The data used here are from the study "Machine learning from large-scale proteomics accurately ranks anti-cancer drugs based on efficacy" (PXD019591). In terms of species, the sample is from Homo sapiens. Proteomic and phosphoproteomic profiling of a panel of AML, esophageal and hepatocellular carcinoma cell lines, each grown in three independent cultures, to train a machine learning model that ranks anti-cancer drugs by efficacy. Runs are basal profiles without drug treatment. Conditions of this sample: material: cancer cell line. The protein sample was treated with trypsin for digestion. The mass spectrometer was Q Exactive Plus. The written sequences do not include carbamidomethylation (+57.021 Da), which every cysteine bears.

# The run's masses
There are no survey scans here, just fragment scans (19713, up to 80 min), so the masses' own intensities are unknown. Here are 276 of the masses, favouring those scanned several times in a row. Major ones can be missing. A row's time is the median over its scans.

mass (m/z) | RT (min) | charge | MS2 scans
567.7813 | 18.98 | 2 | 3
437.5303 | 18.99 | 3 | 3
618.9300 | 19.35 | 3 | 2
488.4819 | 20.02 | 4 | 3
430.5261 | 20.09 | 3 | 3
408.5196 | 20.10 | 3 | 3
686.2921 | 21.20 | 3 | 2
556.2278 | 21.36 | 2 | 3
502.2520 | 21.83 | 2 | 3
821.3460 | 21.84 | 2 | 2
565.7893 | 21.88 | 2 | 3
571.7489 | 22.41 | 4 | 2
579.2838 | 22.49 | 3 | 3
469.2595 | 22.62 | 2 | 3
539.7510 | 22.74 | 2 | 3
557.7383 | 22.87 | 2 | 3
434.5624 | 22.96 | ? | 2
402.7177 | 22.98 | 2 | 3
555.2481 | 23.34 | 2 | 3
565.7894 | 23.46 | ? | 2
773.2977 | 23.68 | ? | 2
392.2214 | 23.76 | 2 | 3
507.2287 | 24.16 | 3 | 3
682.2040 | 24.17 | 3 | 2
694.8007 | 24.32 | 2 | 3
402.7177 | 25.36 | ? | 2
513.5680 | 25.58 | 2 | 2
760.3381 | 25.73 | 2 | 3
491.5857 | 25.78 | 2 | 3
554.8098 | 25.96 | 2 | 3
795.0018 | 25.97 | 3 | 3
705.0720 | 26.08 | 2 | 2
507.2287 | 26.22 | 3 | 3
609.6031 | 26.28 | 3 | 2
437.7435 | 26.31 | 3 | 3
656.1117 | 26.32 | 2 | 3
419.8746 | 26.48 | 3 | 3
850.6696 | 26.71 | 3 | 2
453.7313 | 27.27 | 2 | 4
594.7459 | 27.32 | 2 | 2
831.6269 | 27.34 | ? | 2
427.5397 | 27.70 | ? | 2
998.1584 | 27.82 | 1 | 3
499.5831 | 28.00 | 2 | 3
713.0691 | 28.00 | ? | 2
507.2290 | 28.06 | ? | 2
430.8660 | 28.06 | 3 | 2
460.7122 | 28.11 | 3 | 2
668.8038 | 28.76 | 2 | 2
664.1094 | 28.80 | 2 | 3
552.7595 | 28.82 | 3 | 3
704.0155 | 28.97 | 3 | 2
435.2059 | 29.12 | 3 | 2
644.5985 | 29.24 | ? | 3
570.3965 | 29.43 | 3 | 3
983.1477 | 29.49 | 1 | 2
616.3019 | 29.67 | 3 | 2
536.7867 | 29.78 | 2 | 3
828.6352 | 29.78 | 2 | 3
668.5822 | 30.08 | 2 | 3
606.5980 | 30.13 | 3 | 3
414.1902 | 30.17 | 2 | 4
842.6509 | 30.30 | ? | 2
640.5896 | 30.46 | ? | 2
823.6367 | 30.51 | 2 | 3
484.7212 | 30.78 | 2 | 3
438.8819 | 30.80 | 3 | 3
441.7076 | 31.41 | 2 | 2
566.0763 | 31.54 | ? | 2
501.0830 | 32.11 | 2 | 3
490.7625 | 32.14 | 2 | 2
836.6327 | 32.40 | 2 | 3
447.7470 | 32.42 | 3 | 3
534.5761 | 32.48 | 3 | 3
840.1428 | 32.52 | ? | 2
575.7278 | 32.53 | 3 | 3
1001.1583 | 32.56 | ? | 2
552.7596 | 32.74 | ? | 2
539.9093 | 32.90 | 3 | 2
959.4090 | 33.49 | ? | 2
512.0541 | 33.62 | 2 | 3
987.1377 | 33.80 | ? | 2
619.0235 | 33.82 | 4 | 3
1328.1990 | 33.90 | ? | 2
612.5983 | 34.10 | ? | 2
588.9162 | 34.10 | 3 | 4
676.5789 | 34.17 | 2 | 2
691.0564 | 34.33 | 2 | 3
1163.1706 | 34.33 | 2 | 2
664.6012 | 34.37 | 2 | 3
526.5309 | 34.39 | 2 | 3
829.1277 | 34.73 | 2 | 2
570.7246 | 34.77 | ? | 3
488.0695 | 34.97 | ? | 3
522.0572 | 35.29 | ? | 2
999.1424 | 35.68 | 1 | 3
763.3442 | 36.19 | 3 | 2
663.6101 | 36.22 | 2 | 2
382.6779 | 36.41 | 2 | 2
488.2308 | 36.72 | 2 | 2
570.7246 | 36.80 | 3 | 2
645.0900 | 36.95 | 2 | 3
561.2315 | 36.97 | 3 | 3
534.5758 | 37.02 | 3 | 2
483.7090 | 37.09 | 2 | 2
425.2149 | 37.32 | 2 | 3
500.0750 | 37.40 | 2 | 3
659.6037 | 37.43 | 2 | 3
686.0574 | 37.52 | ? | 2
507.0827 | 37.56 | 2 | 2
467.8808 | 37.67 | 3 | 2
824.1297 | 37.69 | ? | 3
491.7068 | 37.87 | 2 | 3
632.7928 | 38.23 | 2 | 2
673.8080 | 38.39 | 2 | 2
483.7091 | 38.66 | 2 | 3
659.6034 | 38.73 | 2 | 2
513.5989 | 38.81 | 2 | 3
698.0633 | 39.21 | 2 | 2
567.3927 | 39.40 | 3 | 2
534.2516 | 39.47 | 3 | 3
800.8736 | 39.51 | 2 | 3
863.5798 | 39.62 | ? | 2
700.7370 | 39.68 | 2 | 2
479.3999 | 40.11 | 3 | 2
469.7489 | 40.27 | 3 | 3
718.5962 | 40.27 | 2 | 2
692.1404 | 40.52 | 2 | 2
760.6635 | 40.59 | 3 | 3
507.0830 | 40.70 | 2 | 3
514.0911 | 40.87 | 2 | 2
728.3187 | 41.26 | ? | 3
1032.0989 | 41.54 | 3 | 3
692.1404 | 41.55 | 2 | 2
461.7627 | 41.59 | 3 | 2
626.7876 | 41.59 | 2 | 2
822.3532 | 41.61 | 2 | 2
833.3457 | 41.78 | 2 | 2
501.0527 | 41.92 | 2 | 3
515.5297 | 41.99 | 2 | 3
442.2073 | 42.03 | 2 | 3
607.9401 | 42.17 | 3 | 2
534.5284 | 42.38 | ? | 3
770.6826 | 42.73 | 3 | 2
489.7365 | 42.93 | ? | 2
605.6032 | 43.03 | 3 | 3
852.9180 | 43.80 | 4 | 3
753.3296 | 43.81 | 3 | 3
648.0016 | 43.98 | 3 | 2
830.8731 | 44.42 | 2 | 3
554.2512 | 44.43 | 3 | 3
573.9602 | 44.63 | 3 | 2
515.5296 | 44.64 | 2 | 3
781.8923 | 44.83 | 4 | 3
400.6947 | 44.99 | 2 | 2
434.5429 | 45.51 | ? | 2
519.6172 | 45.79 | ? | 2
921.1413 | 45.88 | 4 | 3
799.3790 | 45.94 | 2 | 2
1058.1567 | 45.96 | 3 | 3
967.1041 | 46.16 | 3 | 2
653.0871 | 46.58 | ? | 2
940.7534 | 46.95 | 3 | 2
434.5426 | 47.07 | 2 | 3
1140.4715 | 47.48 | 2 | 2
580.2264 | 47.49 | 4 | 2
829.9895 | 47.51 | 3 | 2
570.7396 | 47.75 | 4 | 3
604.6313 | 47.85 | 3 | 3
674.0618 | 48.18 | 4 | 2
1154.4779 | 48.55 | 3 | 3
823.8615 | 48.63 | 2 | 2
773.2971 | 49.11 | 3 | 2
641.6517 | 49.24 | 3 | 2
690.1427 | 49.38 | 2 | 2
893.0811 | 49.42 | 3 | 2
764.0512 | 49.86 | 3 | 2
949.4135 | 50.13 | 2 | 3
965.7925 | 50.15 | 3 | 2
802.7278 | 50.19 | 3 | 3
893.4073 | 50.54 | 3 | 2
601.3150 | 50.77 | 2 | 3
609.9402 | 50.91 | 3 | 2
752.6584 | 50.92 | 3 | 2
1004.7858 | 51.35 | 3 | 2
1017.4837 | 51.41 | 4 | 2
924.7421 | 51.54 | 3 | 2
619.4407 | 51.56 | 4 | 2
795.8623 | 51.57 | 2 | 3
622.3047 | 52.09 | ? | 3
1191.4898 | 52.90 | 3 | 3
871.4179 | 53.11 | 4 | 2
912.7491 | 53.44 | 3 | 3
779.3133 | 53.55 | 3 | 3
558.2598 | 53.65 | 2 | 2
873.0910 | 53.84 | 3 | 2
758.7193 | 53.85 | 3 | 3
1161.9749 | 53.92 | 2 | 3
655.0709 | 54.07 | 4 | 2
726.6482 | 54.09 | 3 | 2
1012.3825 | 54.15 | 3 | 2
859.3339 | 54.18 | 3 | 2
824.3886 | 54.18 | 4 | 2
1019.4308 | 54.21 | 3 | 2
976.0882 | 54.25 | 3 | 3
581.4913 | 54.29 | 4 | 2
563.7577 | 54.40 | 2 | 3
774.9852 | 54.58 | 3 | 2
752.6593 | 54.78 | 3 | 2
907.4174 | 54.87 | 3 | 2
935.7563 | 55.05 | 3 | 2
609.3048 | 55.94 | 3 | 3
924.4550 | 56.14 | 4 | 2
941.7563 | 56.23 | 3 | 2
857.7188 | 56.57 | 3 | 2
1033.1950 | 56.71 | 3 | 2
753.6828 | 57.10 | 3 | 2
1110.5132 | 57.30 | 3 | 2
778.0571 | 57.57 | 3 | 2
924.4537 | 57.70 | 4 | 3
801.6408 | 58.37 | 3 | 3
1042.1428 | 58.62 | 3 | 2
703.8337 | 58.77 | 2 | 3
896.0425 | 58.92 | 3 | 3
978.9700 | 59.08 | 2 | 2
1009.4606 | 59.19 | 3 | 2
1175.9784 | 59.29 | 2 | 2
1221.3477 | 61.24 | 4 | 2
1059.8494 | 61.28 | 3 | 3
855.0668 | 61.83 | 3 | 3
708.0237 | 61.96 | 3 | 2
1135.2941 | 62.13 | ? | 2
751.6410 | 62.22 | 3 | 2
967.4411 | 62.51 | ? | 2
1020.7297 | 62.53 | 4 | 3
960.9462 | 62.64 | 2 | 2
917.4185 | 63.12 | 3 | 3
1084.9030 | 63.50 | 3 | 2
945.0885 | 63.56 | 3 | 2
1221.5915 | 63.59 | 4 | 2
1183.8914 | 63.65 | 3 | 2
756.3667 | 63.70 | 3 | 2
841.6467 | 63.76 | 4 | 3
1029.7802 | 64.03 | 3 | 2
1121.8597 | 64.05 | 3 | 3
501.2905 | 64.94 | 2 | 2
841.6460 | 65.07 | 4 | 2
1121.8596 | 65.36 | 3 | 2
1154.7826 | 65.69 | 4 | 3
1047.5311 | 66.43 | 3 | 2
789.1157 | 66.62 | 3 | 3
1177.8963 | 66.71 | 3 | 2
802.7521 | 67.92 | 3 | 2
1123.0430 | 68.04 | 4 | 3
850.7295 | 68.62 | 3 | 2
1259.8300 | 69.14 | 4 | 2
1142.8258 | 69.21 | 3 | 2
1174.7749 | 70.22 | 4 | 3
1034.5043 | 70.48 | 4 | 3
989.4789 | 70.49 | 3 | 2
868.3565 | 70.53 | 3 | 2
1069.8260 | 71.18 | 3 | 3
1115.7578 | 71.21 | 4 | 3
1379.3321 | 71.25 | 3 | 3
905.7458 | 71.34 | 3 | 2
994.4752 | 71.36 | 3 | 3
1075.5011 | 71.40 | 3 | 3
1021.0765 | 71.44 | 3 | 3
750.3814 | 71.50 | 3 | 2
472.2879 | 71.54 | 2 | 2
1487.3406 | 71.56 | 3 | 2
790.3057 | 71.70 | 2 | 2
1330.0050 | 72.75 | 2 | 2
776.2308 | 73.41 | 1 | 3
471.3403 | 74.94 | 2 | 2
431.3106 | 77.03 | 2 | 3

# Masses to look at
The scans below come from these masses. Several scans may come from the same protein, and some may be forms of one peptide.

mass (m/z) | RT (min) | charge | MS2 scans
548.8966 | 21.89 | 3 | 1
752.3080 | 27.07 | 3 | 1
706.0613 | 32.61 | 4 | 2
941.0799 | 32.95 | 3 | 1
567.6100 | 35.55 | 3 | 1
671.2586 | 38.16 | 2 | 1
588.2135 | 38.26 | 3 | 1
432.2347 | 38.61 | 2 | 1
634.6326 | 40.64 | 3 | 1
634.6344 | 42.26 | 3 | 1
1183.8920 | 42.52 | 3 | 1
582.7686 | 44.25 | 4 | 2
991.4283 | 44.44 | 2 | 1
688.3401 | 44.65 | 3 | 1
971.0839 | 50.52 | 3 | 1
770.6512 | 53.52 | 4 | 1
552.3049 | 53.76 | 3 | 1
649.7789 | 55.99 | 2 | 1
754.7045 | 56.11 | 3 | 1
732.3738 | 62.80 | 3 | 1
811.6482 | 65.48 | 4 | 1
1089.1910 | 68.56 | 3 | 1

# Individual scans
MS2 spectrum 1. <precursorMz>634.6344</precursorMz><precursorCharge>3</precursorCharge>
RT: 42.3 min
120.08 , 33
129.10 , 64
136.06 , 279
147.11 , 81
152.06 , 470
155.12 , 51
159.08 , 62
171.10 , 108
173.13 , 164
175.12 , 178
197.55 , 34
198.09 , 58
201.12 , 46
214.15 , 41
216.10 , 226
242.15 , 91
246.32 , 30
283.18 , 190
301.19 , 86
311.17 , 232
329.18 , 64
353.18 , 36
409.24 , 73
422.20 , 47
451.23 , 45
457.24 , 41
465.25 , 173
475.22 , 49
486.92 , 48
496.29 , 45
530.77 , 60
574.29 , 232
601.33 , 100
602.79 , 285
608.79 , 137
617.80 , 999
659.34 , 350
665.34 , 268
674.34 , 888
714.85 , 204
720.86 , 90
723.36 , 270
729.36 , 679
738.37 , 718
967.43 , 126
Peak assignments:
175.12	y1 +R
216.10	b3 +AGS
329.18	b4 +L
457.24	b5 +Q
465.25	y9-H3PO4 2+
530.77	y10-H3PO4 2+
574.29	y11-H3PO4 2+
617.80	y12-H3PO4 2+
674.34	y13-H3PO4 2+
738.37	y14-H3PO4 2+
198.09	b3-H2O
311.17	b4-H2O
301.19	a4
173.13	int SL-CO
201.12	int SL
214.15	int LQ-CO
242.15	int LQ
First choice: AGSLQLSSMS(+79.97)AGNSSLRR
Confidence in the match: outside chance, 35%
Other contenders: AGSLQLSSMSAGNSS(+79.97)LRR [outside chance, 25%]; AGSLQLSSMSAGNS(+79.97)SLRR [outside chance, 25%]

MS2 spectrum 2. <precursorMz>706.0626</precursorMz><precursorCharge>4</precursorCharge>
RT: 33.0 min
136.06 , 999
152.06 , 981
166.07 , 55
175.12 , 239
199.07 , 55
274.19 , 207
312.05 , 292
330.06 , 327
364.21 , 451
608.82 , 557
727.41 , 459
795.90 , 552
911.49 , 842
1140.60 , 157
Peak assignments:
175.12	y1 +R
274.19	y2 +V
727.41	y6
364.21	y6 2+
911.49	y8 +PS
1140.60	y11 +SAA
795.90	y15 2+
First choice: S(+79.97)RDESASETSTPSEHSAAPSPQVEVR
Confidence in the match: outside chance, 10%
Other contenders: SRDES(+79.97)ASETSTPSEHSAAPSPQVEVR [outside chance, 10%]; SRDESASETST(+79.97)PSEHSAAPSPQVEVR [outside chance, 10%]; SRDESAS(+79.97)ETSTPSEHSAAPSPQVEVR [outside chance, 10%]

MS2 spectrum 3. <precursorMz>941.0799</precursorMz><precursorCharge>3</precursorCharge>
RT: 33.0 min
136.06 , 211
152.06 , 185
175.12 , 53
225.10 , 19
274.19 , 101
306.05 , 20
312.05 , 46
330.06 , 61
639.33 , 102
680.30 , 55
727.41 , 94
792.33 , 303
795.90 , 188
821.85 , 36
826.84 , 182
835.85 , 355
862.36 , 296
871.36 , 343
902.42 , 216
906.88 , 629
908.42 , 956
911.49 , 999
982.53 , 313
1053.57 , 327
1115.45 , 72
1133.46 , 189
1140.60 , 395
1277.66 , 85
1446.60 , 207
Peak assignments:
175.12	y1 +R
274.19	y2 +V
727.41	y6
911.49	y8 +PS
982.53	y9 +A
1053.57	y10 +A
1140.60	y11 +S
1277.66	y12 +H
639.33	y12 2+
795.90	y15 2+ +PSE
862.36	b8
1133.46	b11-H3PO4
1446.60	b14-H3PO4
792.33	b15-H3PO4 2+
835.85	b16-H3PO4 2+
871.36	b17-H3PO4 2+
906.88	b18-H3PO4 2+
908.42	prec-H3PO4 3+
225.10	int HS
First choice: SRDESASETST(+79.97)PSEHSAAPSPQVEVR
Confidence in the match: uncertain, 45%
Other contenders: SRDESASETS(+79.97)TPSEHSAAPSPQVEVR [outside chance, 20%]; SRDESASET(+79.97)STPSEHSAAPSPQVEVR [outside chance, 15%]

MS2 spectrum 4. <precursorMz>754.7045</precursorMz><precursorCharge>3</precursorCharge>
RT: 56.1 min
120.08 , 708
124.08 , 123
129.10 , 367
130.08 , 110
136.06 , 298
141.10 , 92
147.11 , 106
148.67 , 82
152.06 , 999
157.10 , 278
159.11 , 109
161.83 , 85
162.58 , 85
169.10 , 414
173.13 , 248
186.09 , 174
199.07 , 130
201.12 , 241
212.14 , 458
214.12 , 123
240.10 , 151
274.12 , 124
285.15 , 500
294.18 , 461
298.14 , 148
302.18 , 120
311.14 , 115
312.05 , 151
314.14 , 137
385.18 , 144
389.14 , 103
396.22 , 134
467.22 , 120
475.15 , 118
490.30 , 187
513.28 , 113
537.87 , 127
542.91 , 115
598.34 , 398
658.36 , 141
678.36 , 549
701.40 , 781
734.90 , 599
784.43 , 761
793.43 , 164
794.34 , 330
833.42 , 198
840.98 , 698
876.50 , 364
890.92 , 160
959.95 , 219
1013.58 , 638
Peak assignments: -
First choice: no reliable match

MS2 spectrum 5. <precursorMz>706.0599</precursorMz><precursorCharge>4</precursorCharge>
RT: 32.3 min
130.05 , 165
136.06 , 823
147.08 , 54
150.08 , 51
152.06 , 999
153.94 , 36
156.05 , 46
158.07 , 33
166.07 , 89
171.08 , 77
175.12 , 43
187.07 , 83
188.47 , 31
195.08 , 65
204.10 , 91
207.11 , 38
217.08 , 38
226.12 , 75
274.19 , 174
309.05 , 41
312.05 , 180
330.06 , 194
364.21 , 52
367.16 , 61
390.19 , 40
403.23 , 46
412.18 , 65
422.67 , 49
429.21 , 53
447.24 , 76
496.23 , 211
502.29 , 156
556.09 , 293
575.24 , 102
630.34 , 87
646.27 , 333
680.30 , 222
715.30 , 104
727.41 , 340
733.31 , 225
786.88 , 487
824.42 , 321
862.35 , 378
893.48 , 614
Peak assignments:
175.12	y1 +R
274.19	y2 +V
403.23	y3 +E
502.29	y4 +V
727.41	y6 +PQ
364.21	y6 2+
496.23	y8 2+ +PS(+79.97)
575.24	b5
646.27	b6 +A
733.31	b7 +S
367.16	b7 2+
862.35	b8 +E
893.48	y8-H3PO4
447.24	y8-H3PO4 2+
786.88	y15-H3PO4 2+
715.30	b7-H2O
422.67	b8-H2O 2+
217.08	int ES
226.12	int PQ
First choice: SRDESASETSTPSEHSAAPS(+79.97)PQVEVR
Confidence in the match: probable, 90%
Other contenders: none close

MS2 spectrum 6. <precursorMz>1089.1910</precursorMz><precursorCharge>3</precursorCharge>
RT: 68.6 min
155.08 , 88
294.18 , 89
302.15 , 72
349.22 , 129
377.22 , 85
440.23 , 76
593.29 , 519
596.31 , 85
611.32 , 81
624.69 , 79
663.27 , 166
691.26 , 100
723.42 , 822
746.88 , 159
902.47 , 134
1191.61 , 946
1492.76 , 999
Peak assignments:
723.42	y7
1191.61	y12
596.31	y12 2+
1492.76	y15 +PGF
746.88	y15 2+
691.26	b6
593.29	b6-H3PO4
663.27	a6
155.08	int PG
294.18	int PPV
302.15	int PGF
First choice: SET(+79.97)PPVPPPPPYLASYPGFPENGAPGPPISR
Confidence in the match: outside chance, 20%
Other contenders: S(+79.97)ETPPVPPPPPYLASYPGFPENGAPGPPISR [outside chance, 15%]; SETPPVPPPPPY(+79.97)LASYPGFPENGAPGPPISR [outside chance, 10%]; SETPPVPPPPPYLASY(+79.97)PGFPENGAPGPPISR [outside chance, 5%]

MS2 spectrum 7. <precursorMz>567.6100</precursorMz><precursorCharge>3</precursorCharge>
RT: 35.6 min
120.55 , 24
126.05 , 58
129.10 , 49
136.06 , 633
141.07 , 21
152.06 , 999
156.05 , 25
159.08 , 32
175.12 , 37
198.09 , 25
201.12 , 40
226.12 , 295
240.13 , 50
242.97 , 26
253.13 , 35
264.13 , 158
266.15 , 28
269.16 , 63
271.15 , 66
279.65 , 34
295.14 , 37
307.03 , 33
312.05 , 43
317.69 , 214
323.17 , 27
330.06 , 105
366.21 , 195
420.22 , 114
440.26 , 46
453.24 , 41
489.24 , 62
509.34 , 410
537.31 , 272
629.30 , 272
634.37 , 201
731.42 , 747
Peak assignments:
175.12	y1 +R
440.26	y4 +PPA
537.31	y5 +P
269.16	y5 2+
634.37	y6 +P
317.69	y6 2+
731.42	y7 +P
366.21	y7 2+
159.08	b2 +AS
141.07	b2-H2O
266.15	int PPA
323.17	int PPQ
420.22	int PPPQ
First choice: ASS(+79.97)PPPQPQPPPPPAR
Confidence in the match: probable, 85%
Other contenders: AS(+79.97)SPPPQPQPPPPPAR [outside chance, 5%]

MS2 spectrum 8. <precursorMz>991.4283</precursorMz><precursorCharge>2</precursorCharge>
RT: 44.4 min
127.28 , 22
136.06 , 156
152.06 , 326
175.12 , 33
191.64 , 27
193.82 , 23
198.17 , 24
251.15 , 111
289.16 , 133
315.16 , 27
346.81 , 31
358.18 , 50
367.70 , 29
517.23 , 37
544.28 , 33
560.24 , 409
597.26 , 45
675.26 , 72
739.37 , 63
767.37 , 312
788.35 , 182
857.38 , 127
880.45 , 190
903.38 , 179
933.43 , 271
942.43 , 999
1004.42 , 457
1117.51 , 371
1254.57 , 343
Peak assignments:
175.12	y1 +R
289.16	y2 +N
315.16	b4
517.23	b6 +SD
767.37	b8 +LH
880.45	b9 +L
358.18	y3-H3PO4
560.24	y5-H3PO4
675.26	y6-H3PO4
788.35	y7-H3PO4
903.38	y8-H3PO4
1004.42	y9-H3PO4
1117.51	y10-H3PO4
1254.57	y11-H3PO4
857.38	y16-H3PO4 2+
739.37	a8
942.43	prec-H3PO4 2+
251.15	int LH
First choice: VASGSDLHLTDIDSDS(+79.97)NR
Confidence in the match: probable, 95%
Other contenders: VASGSDLHLTDIDS(+79.97)DSNR [outside chance, 5%]

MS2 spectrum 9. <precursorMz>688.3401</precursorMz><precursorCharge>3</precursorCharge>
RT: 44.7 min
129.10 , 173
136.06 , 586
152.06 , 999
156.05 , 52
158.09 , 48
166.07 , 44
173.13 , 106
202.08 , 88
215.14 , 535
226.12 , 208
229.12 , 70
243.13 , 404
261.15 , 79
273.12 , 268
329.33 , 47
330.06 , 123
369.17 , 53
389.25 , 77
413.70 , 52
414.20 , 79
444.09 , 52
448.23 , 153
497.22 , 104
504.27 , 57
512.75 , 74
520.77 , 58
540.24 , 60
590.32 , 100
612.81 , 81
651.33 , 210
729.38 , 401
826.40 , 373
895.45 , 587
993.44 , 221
Peak assignments:
261.15	y2 +NK
389.25	y3 +K
504.27	y4 +D
729.38	y6 +PQ
993.44	y8 +PS(+79.97)
497.22	y8 2+
243.13	b2 +LE
129.10	y1-H2O
895.45	y8-H3PO4
448.23	y8-H3PO4 2+
512.75	y9-H3PO4 2+
612.81	y11-H3PO4 2+
215.14	a2
202.08	int NS
226.12	int PQ
229.12	int VE
273.12	int NSA
First choice: LENSALLTVEPS(+79.97)PQDKNK
Confidence in the match: probable, 90%
Other contenders: none close

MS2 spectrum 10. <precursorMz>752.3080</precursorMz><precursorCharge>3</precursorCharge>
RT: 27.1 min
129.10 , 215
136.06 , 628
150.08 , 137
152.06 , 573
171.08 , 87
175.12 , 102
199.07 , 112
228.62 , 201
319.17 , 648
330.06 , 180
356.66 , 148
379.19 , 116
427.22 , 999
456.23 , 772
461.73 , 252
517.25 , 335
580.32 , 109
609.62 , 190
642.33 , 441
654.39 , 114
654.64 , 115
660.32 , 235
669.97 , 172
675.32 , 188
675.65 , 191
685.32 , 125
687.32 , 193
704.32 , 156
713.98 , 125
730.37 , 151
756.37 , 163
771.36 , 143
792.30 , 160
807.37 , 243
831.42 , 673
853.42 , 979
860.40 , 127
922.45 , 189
Peak assignments:
175.12	y1 +R
319.17	y3 +GS
456.23	y4 +H
228.62	y4 2+
642.33	y6 +SV
756.37	y7 +N
853.42	y8 +P
427.22	y8 2+
461.73	y9-H3PO4 2+
792.30	y14-NH3 2+
199.07	b2-H2O
First choice: ESLSTHTS(+79.97)PSQS(+79.97)PNSVHGSR
Confidence in the match: outside chance, 25%
Other contenders: ESLS(+79.97)THTSPSQS(+79.97)PNSVHGSR [outside chance, 25%]; ES(+79.97)LSTHTSPSQS(+79.97)PNSVHGSR [outside chance, 15%]; ESLST(+79.97)HTSPSQS(+79.97)PNSVHGSR [outside chance, 10%]

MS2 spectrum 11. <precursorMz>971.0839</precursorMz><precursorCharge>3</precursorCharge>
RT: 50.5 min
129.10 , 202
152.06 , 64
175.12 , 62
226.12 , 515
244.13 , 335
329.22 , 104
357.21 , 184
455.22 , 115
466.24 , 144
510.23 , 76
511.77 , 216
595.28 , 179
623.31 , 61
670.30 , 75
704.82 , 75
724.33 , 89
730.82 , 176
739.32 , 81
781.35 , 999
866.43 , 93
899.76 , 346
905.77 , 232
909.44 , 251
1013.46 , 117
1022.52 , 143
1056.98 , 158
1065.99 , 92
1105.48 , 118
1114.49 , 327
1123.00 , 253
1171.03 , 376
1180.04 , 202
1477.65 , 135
Peak assignments:
175.12	y1 +R
466.24	y4 +GSF
595.28	y5 +E
724.33	y6 +E
781.35	y7 +G
909.44	y8 +K
455.22	y8 2+
1022.52	y9 +L
511.77	y9 2+
670.30	y12 2+ +SDD
244.13	b3 +GSV
357.21	b4 +I
866.43	b9
704.82	y13-H3PO4 2+
226.12	b3-H2O
329.22	a4
First choice: GSVILDSGHLS(+79.97)TASS(+79.97)SDDLKGEEGSFR
Confidence in the match: outside chance, 20%
Other contenders: GSVILDSGHLSTAS(+79.97)S(+79.97)SDDLKGEEGSFR [outside chance, 20%]; GSVILDSGHLST(+79.97)ASS(+79.97)SDDLKGEEGSFR [outside chance, 10%]; GSVILDSGHLSTAS(+79.97)SS(+79.97)DDLKGEEGSFR [outside chance, 10%]

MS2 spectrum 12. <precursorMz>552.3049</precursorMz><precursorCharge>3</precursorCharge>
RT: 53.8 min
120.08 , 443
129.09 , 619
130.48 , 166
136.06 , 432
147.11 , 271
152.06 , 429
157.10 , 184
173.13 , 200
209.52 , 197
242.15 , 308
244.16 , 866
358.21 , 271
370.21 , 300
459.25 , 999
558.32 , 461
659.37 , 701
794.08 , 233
Peak assignments:
147.11	y1 +K
244.16	y2 +P
358.21	y3 +N
459.25	y4 +T
558.32	y5 +V
659.37	y6 +T
242.15	b3 +AGI
370.21	b4 +Q
First choice: AGIQIVADDLTVTNPK
Confidence in the match: secure, 99%
Other contenders: none close

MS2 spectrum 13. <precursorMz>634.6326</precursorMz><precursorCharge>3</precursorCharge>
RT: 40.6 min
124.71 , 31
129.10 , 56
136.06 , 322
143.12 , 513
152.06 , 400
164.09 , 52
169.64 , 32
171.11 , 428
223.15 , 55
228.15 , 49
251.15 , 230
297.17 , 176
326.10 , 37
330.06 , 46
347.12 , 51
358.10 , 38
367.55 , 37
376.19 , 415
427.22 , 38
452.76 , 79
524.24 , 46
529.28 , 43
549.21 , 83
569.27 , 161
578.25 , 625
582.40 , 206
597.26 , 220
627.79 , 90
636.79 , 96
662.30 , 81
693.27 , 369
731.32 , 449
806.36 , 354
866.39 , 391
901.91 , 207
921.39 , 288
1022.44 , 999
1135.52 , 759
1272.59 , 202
Peak assignments:
376.19	y3 +SNR
578.25	y5 +SD
693.27	y6 +D
806.36	y7 +I
921.39	y8 +D
1022.44	y9 +T
1135.52	y10 +L
1272.59	y11 +H
636.79	y11 2+
866.39	y16 2+
901.91	y17 2+ +A
171.11	b2 +VA
627.79	y11-H2O 2+
143.12	a2
223.15	int LH-CO
251.15	int LH
347.12	int SGSD
First choice: VASGSDLHLTDIDSDSNR
Confidence in the match: secure, 99%
Other contenders: none close

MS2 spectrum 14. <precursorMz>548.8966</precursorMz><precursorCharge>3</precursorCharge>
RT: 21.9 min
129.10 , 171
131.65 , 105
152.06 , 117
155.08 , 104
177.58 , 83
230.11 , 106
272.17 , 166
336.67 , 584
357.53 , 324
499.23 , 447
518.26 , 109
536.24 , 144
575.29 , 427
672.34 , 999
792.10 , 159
Peak assignments:
518.26	y5
575.29	y6 +G
672.34	y7 +P
336.67	y7 2+
155.08	int PG
230.11	int SAA
First choice: DHS(+79.97)PPSQGSPGNSAAR
Confidence in the match: uncertain, 50%
Other contenders: DHSPPS(+79.97)QGSPGNSAAR [outside chance, 5%]; DHSPPSQGS(+79.97)PGNSAAR [outside chance, 5%]

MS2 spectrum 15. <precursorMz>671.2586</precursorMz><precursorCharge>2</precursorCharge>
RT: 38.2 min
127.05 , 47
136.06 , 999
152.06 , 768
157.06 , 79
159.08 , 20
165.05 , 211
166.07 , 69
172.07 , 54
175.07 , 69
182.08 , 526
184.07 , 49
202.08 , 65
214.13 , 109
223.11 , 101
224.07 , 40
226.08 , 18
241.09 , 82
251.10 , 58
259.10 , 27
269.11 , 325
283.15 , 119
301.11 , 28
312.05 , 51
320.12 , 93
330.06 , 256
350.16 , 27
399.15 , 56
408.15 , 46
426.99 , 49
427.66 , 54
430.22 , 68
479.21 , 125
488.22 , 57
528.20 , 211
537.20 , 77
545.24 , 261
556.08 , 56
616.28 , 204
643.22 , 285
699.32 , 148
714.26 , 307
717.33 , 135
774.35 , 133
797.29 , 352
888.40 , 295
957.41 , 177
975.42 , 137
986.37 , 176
Peak assignments:
182.08	y1 +Y
269.11	y2 +S
214.13	b2 +RG
528.20	b4 +S(+79.97)F
643.22	b5 +D
714.26	b6 +A
408.15	b7 2+ +T
986.37	b9 +GN
537.20	b10 2+ +S
251.10	y2-H2O
283.15	b3-H3PO4
430.22	b4-H3PO4
545.24	b5-H3PO4
616.28	b6-H3PO4
717.33	b7-H3PO4
797.29	b7-H2O
399.15	b7-H2O 2+
774.35	b8-H3PO4
427.66	b8-H2O 2+
888.40	b9-H3PO4
975.42	b10-H3PO4
488.22	b10-H3PO4 2+
157.06	int SS-H2O
159.08	int TG
172.07	int GN
175.07	int SS
184.07	int NS-H2O
202.08	int NS
241.09	int GNS-H2O
259.10	int GNS
First choice: RGS(+79.97)FDATGNSSY
Confidence in the match: secure, 99%
Other contenders: none close

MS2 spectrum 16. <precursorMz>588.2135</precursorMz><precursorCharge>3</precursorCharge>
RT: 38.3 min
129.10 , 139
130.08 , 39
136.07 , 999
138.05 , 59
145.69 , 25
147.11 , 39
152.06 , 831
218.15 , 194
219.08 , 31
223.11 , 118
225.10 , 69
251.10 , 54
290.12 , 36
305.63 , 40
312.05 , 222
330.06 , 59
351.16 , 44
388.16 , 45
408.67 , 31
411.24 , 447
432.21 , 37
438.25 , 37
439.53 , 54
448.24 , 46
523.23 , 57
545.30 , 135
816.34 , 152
Peak assignments:
147.11	y1 +K
218.15	y2 +A
448.24	y4 +TE
251.10	b2 +YS
388.16	b3 +H
129.10	y1-H2O
130.08	y1-NH3
223.11	a2
First choice: YSHS(+79.97)YLS(+79.97)DSDTEAK
Confidence in the match: outside chance, 20%
Other contenders: YSHSYLS(+79.97)DS(+79.97)DTEAK [outside chance, 20%]; YSHSY(+79.97)LS(+79.97)DSDTEAK [outside chance, 15%]; YSHS(+79.97)YLSDS(+79.97)DTEAK [outside chance, 15%]

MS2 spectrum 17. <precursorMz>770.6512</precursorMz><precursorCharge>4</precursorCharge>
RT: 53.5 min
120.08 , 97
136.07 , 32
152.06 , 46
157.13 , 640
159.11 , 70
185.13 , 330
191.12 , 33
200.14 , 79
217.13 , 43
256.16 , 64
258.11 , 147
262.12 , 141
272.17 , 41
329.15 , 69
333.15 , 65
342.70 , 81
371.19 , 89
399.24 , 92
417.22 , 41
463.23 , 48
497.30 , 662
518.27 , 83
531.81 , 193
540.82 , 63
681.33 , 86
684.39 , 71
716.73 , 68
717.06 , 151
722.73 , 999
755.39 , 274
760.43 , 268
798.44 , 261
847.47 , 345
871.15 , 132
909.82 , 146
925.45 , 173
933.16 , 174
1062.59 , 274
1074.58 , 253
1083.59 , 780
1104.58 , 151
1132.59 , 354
Peak assignments:
925.45	y7
463.23	y7 2+
185.13	b2 +LA
497.30	b6
157.13	a2
256.16	int ALA
First choice: LALAAGPALRPDM(+15.99)SYAERLAAERQHAER
Confidence in the match: uncertain, 60%
Other contenders: none close

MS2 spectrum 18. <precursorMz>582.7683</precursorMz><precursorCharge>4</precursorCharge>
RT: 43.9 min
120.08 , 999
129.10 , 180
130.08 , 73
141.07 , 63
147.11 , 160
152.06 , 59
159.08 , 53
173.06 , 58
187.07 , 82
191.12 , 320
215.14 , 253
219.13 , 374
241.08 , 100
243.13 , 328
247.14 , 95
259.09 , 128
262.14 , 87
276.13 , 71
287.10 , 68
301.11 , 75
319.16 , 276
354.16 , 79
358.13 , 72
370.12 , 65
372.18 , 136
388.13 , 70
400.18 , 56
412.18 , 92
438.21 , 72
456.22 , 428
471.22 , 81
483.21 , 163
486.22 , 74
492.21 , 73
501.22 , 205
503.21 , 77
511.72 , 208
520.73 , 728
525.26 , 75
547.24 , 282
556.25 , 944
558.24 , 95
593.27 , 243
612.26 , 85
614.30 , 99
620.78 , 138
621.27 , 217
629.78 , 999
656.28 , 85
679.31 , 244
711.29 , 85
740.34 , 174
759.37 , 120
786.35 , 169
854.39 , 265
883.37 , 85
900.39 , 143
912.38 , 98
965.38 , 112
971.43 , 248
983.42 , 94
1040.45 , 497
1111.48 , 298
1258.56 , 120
Peak assignments:
147.11	y1 +K
262.14	y2 +D
319.16	y3 +G
456.22	y4 +H
593.27	y5 +H
740.34	y6 +F
854.39	y7 +N
1040.45	y9 +GE
520.73	y9 2+
1111.48	y10 +A
556.25	y10 2+
1258.56	y11 +F
629.78	y11 2+
679.31	y12 2+ +V
243.13	b2 +IE
372.18	b3 +E
501.22	b4 +E
614.30	b5 +L
786.35	b7 +GD
900.39	b8 +N
971.43	b9 +A
129.10	y1-H2O
130.08	y1-NH3
438.21	y4-H2O
511.72	y9-H2O 2+
547.24	y10-H2O 2+
620.78	y11-H2O 2+
621.27	y11-NH3 2+
354.16	b3-H2O
483.21	b4-H2O
883.37	b8-NH3
215.14	a2
159.08	int GE-CO
173.06	int GD
187.07	int GE
241.08	int EE-H2O
247.14	int VF
259.09	int EE
276.13	int FAG
287.10	int GDN
301.11	int DNA
358.13	int GDNA
370.12	int EEE-H2O
388.13	int EEE
400.18	int LGDN
120.08	immonium F
First choice: IEEELGDNAVFAGENFHHGDK
Confidence in the match: secure, 99%
Other contenders: none close

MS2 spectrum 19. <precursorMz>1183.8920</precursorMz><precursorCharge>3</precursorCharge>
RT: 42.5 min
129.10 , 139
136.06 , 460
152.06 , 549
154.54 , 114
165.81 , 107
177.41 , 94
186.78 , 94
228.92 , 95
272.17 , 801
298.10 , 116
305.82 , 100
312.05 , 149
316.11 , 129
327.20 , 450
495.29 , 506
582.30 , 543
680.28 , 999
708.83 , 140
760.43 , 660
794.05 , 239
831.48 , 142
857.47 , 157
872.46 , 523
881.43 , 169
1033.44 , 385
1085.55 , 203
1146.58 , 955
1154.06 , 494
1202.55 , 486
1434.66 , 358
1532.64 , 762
Peak assignments:
272.17	y2 +PR
680.28	y6
1033.44	y9 +PQQ
1532.64	y14
1202.55	y22 2+
316.11	b3 +EDA
881.43	b9
1146.58	b12 +PPA
582.30	y6-H3PO4
1434.66	y14-H3PO4
298.10	b3-H2O
327.20	int PTK
495.29	int PTKPA
First choice: EDAAPTKPAPPAPPPPQNLQPESDAPQQPGSS(+79.97)PR
Confidence in the match: uncertain, 55%
Other contenders: none close

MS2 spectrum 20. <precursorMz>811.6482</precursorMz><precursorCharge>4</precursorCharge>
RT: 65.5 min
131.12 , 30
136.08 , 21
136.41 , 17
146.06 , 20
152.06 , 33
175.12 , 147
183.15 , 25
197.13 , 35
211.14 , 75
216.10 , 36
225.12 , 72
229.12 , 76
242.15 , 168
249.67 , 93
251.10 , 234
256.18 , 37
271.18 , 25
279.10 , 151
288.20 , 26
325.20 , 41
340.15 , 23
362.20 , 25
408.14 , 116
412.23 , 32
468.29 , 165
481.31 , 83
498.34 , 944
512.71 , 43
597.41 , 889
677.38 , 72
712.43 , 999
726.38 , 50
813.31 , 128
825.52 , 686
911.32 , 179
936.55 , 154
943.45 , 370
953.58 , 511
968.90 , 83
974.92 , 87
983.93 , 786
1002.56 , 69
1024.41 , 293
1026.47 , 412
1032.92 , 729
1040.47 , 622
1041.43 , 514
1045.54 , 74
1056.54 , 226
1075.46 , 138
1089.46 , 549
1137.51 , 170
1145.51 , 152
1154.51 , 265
Peak assignments:
175.12	y1 +R
288.20	y2 +L
498.34	y4 +PL
249.67	y4 2+
597.41	y5 +V
712.43	y6 +D
825.52	y7 +L
953.58	y8 +Q
1045.54	y19 2+
256.18	b2 +RV
813.31	b7
1041.43	b9 +LD
1154.51	b10 +L
968.90	b17 2+
1032.92	b19 2+ +AG
1089.46	b20 2+ +L
271.18	y2-NH3
481.31	y4-NH3
936.55	y8-NH3
468.29	y8-H2O 2+
325.20	b3-H3PO4
412.23	b4-H3PO4
943.45	b9-H3PO4
1056.54	b10-H3PO4
983.93	b19-H3PO4 2+
1040.47	b20-H3PO4 2+
183.15	int LP-CO
197.13	int VP
211.14	int LP
229.12	int LD
242.15	int LQ
First choice: RVS(+79.97)SSSELDLPSGDHCEAGLLQLDVPLLR
Confidence in the match: uncertain, 40%
Other contenders: RVSSS(+79.97)SELDLPSGDHCEAGLLQLDVPLLR [outside chance, 25%]; RVSS(+79.97)SSELDLPSGDHCEAGLLQLDVPLLR [outside chance, 20%]; RVSSSS(+79.97)ELDLPSGDHCEAGLLQLDVPLLR [outside chance, 15%]

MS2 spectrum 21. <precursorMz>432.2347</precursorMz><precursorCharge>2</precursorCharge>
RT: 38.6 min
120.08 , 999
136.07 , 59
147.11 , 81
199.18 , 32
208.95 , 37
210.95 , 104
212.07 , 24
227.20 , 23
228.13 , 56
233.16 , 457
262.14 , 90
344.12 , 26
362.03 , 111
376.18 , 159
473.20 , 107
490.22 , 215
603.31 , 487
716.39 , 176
Peak assignments:
147.11	y1 +K
262.14	y2 +D
376.18	y3 +N
490.22	y4 +N
603.31	y5 +L
716.39	y6 +L
473.20	y4-NH3
233.16	a2
228.13	int LN
344.12	int NND
120.08	immonium F
First choice: FLLNNDK
Confidence in the match: secure, 99%
Other contenders: none close

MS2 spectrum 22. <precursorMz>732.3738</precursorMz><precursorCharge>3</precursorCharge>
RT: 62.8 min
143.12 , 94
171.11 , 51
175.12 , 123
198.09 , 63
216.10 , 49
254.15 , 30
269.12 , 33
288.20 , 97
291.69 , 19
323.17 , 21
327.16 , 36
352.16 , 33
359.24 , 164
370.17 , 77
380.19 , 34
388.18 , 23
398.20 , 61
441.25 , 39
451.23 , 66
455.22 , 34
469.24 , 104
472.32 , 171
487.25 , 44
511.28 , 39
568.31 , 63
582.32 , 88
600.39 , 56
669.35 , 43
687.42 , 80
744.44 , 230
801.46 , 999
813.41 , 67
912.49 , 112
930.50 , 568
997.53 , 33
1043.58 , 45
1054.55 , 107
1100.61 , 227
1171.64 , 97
Peak assignments:
175.12	y1 +R
288.20	y2 +L
359.24	y3 +A
472.32	y4 +L
687.42	y6 +SQ
744.44	y7 +G
801.46	y8 +G
930.50	y9 +E
1043.58	y10 +L
1100.61	y11 +G
1171.64	y12 +A
216.10	b3 +AGS
388.18	b5 +AT
487.25	b6 +V
912.49	y9-H2O
198.09	b3-H2O
269.12	b4-H2O
370.17	b5-H2O
469.24	b6-H2O
582.32	b7-H2O
669.35	b8-H3PO4
813.41	b10-H3PO4
997.53	b12-H3PO4
1054.55	b13-H3PO4
143.12	int GL-CO
171.11	int GL
First choice: AGSATVLS(+79.97)GSIAGLEGGSQLALR
Confidence in the match: uncertain, 50%
Other contenders: AGSATVLSGS(+79.97)IAGLEGGSQLALR [uncertain, 45%]

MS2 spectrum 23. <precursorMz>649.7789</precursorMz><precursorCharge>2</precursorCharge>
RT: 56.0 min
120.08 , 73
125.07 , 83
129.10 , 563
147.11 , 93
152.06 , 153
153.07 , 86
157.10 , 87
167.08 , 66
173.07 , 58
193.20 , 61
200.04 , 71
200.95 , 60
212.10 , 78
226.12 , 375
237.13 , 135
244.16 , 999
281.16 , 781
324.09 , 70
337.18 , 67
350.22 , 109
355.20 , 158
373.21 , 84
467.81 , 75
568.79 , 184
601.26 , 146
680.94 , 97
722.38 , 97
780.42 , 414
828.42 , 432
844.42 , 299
Peak assignments:
147.11	y1 +K
244.16	y2 +P
373.21	y3 +E
844.42	y7
157.10	b2 +GV
324.09	b3 +S(+79.97)
355.20	y3-H2O
780.42	y7-CH4SO
226.12	b3-H3PO4
129.10	a2
212.10	int PN
601.26	int PNM(+15.99)LE
First choice: GVS(+79.97)MPNM(+15.99)LEPK
Confidence in the match: uncertain, 60%
Other contenders: GVS(+79.97)M(+15.99)PNMLEPK [outside chance, 35%]

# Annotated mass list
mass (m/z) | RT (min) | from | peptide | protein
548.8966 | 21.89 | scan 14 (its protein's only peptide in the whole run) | DHS(+79.97)PPSQGSPGNSAAR (only a guess) | DOK7, if the peptide is right (rests on one peptide)
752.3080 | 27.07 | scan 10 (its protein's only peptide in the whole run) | ESLSTHTS(+79.97)PSQS(+79.97)PNSVHGSR (only a guess) | RBSN, if the peptide is right (rests on one peptide)
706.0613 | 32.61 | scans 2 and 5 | SRDESASETSTPSEHSAAPS(+79.97)PQVEVR | MYO18A
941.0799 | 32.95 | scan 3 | SRDESASETST(+79.97)PSEHSAAPSPQVEVR (only a guess) | MYO18A, if the peptide is right
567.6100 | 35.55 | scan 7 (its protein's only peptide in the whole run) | ASS(+79.97)PPPQPQPPPPPAR (site uncertain) | PLEKHG2 (rests on one peptide)
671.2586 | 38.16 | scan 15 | RGS(+79.97)FDATGNSSY | DSP
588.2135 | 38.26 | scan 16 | YSHS(+79.97)YLS(+79.97)DSDTEAK (only a guess) | MYO18A, if the peptide is right
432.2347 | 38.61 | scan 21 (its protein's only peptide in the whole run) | FLLNNDK | AP1G1 (rests on one peptide)
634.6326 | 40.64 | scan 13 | VASGSDLHLTDIDSDSNR | MYO18A
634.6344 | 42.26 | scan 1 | AGSLQLSSMS(+79.97)AGNSSLRR (site uncertain) | COBLL1
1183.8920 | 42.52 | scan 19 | EDAAPTKPAPPAPPPPQNLQPESDAPQQPGSS(+79.97)PR (uncertain) | NCOR2, if the peptide is right
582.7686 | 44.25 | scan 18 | IEEELGDNAVFAGENFHHGDK | ENO1 of Saccharomyces cerevisiae, a contaminant
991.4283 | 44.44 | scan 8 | VASGSDLHLTDIDSDS(+79.97)NR (site uncertain) | MYO18A
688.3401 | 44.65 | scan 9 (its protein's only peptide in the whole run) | LENSALLTVEPS(+79.97)PQDKNK | TNFRSF21 (rests on one peptide)
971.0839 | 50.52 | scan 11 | GSVILDSGHLS(+79.97)TASS(+79.97)SDDLKGEEGSFR (only a guess) | MYO18A, if the peptide is right
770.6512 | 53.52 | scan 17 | LALAAGPALRPDM(+15.99)SYAERLAAERQHAER (uncertain) | ATN1, if the peptide is right
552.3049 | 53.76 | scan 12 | AGIQIVADDLTVTNPK | ENO1 of Saccharomyces cerevisiae, a contaminant
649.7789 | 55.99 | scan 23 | GVS(+79.97)MPNM(+15.99)LEPK (site uncertain) | ABLIM1
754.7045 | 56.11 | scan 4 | unassigned | -
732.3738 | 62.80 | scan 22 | AGSATVLS(+79.97)GSIAGLEGGSQLALR (site uncertain) | MYO18A
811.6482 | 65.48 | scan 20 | RVS(+79.97)SSSELDLPSGDHCEAGLLQLDVPLLR (site uncertain) | MYO18A
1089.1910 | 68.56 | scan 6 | SET(+79.97)PPVPPPPPYLASYPGFPENGAPGPPISR (only a guess) | PRRC2A, if the peptide is right

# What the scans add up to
- Scans 5, 8, 13, 20 and 22: 4 peptides of Unconventional myosin-XVIIIa (MYO18A, Q92614). These scans cover residues 70-87, 145-170, 978-1000 and 1065-1093 of its 2054 residues. Scans 2, 3, 11 and 16 may belong here too.
- Scans 12 and 18: 2 peptides of Enolase 1 (ENO1, P00924, Saccharomyces cerevisiae), a common contaminant. These scans cover residues 314-329 and 416-436 of its 437 residues.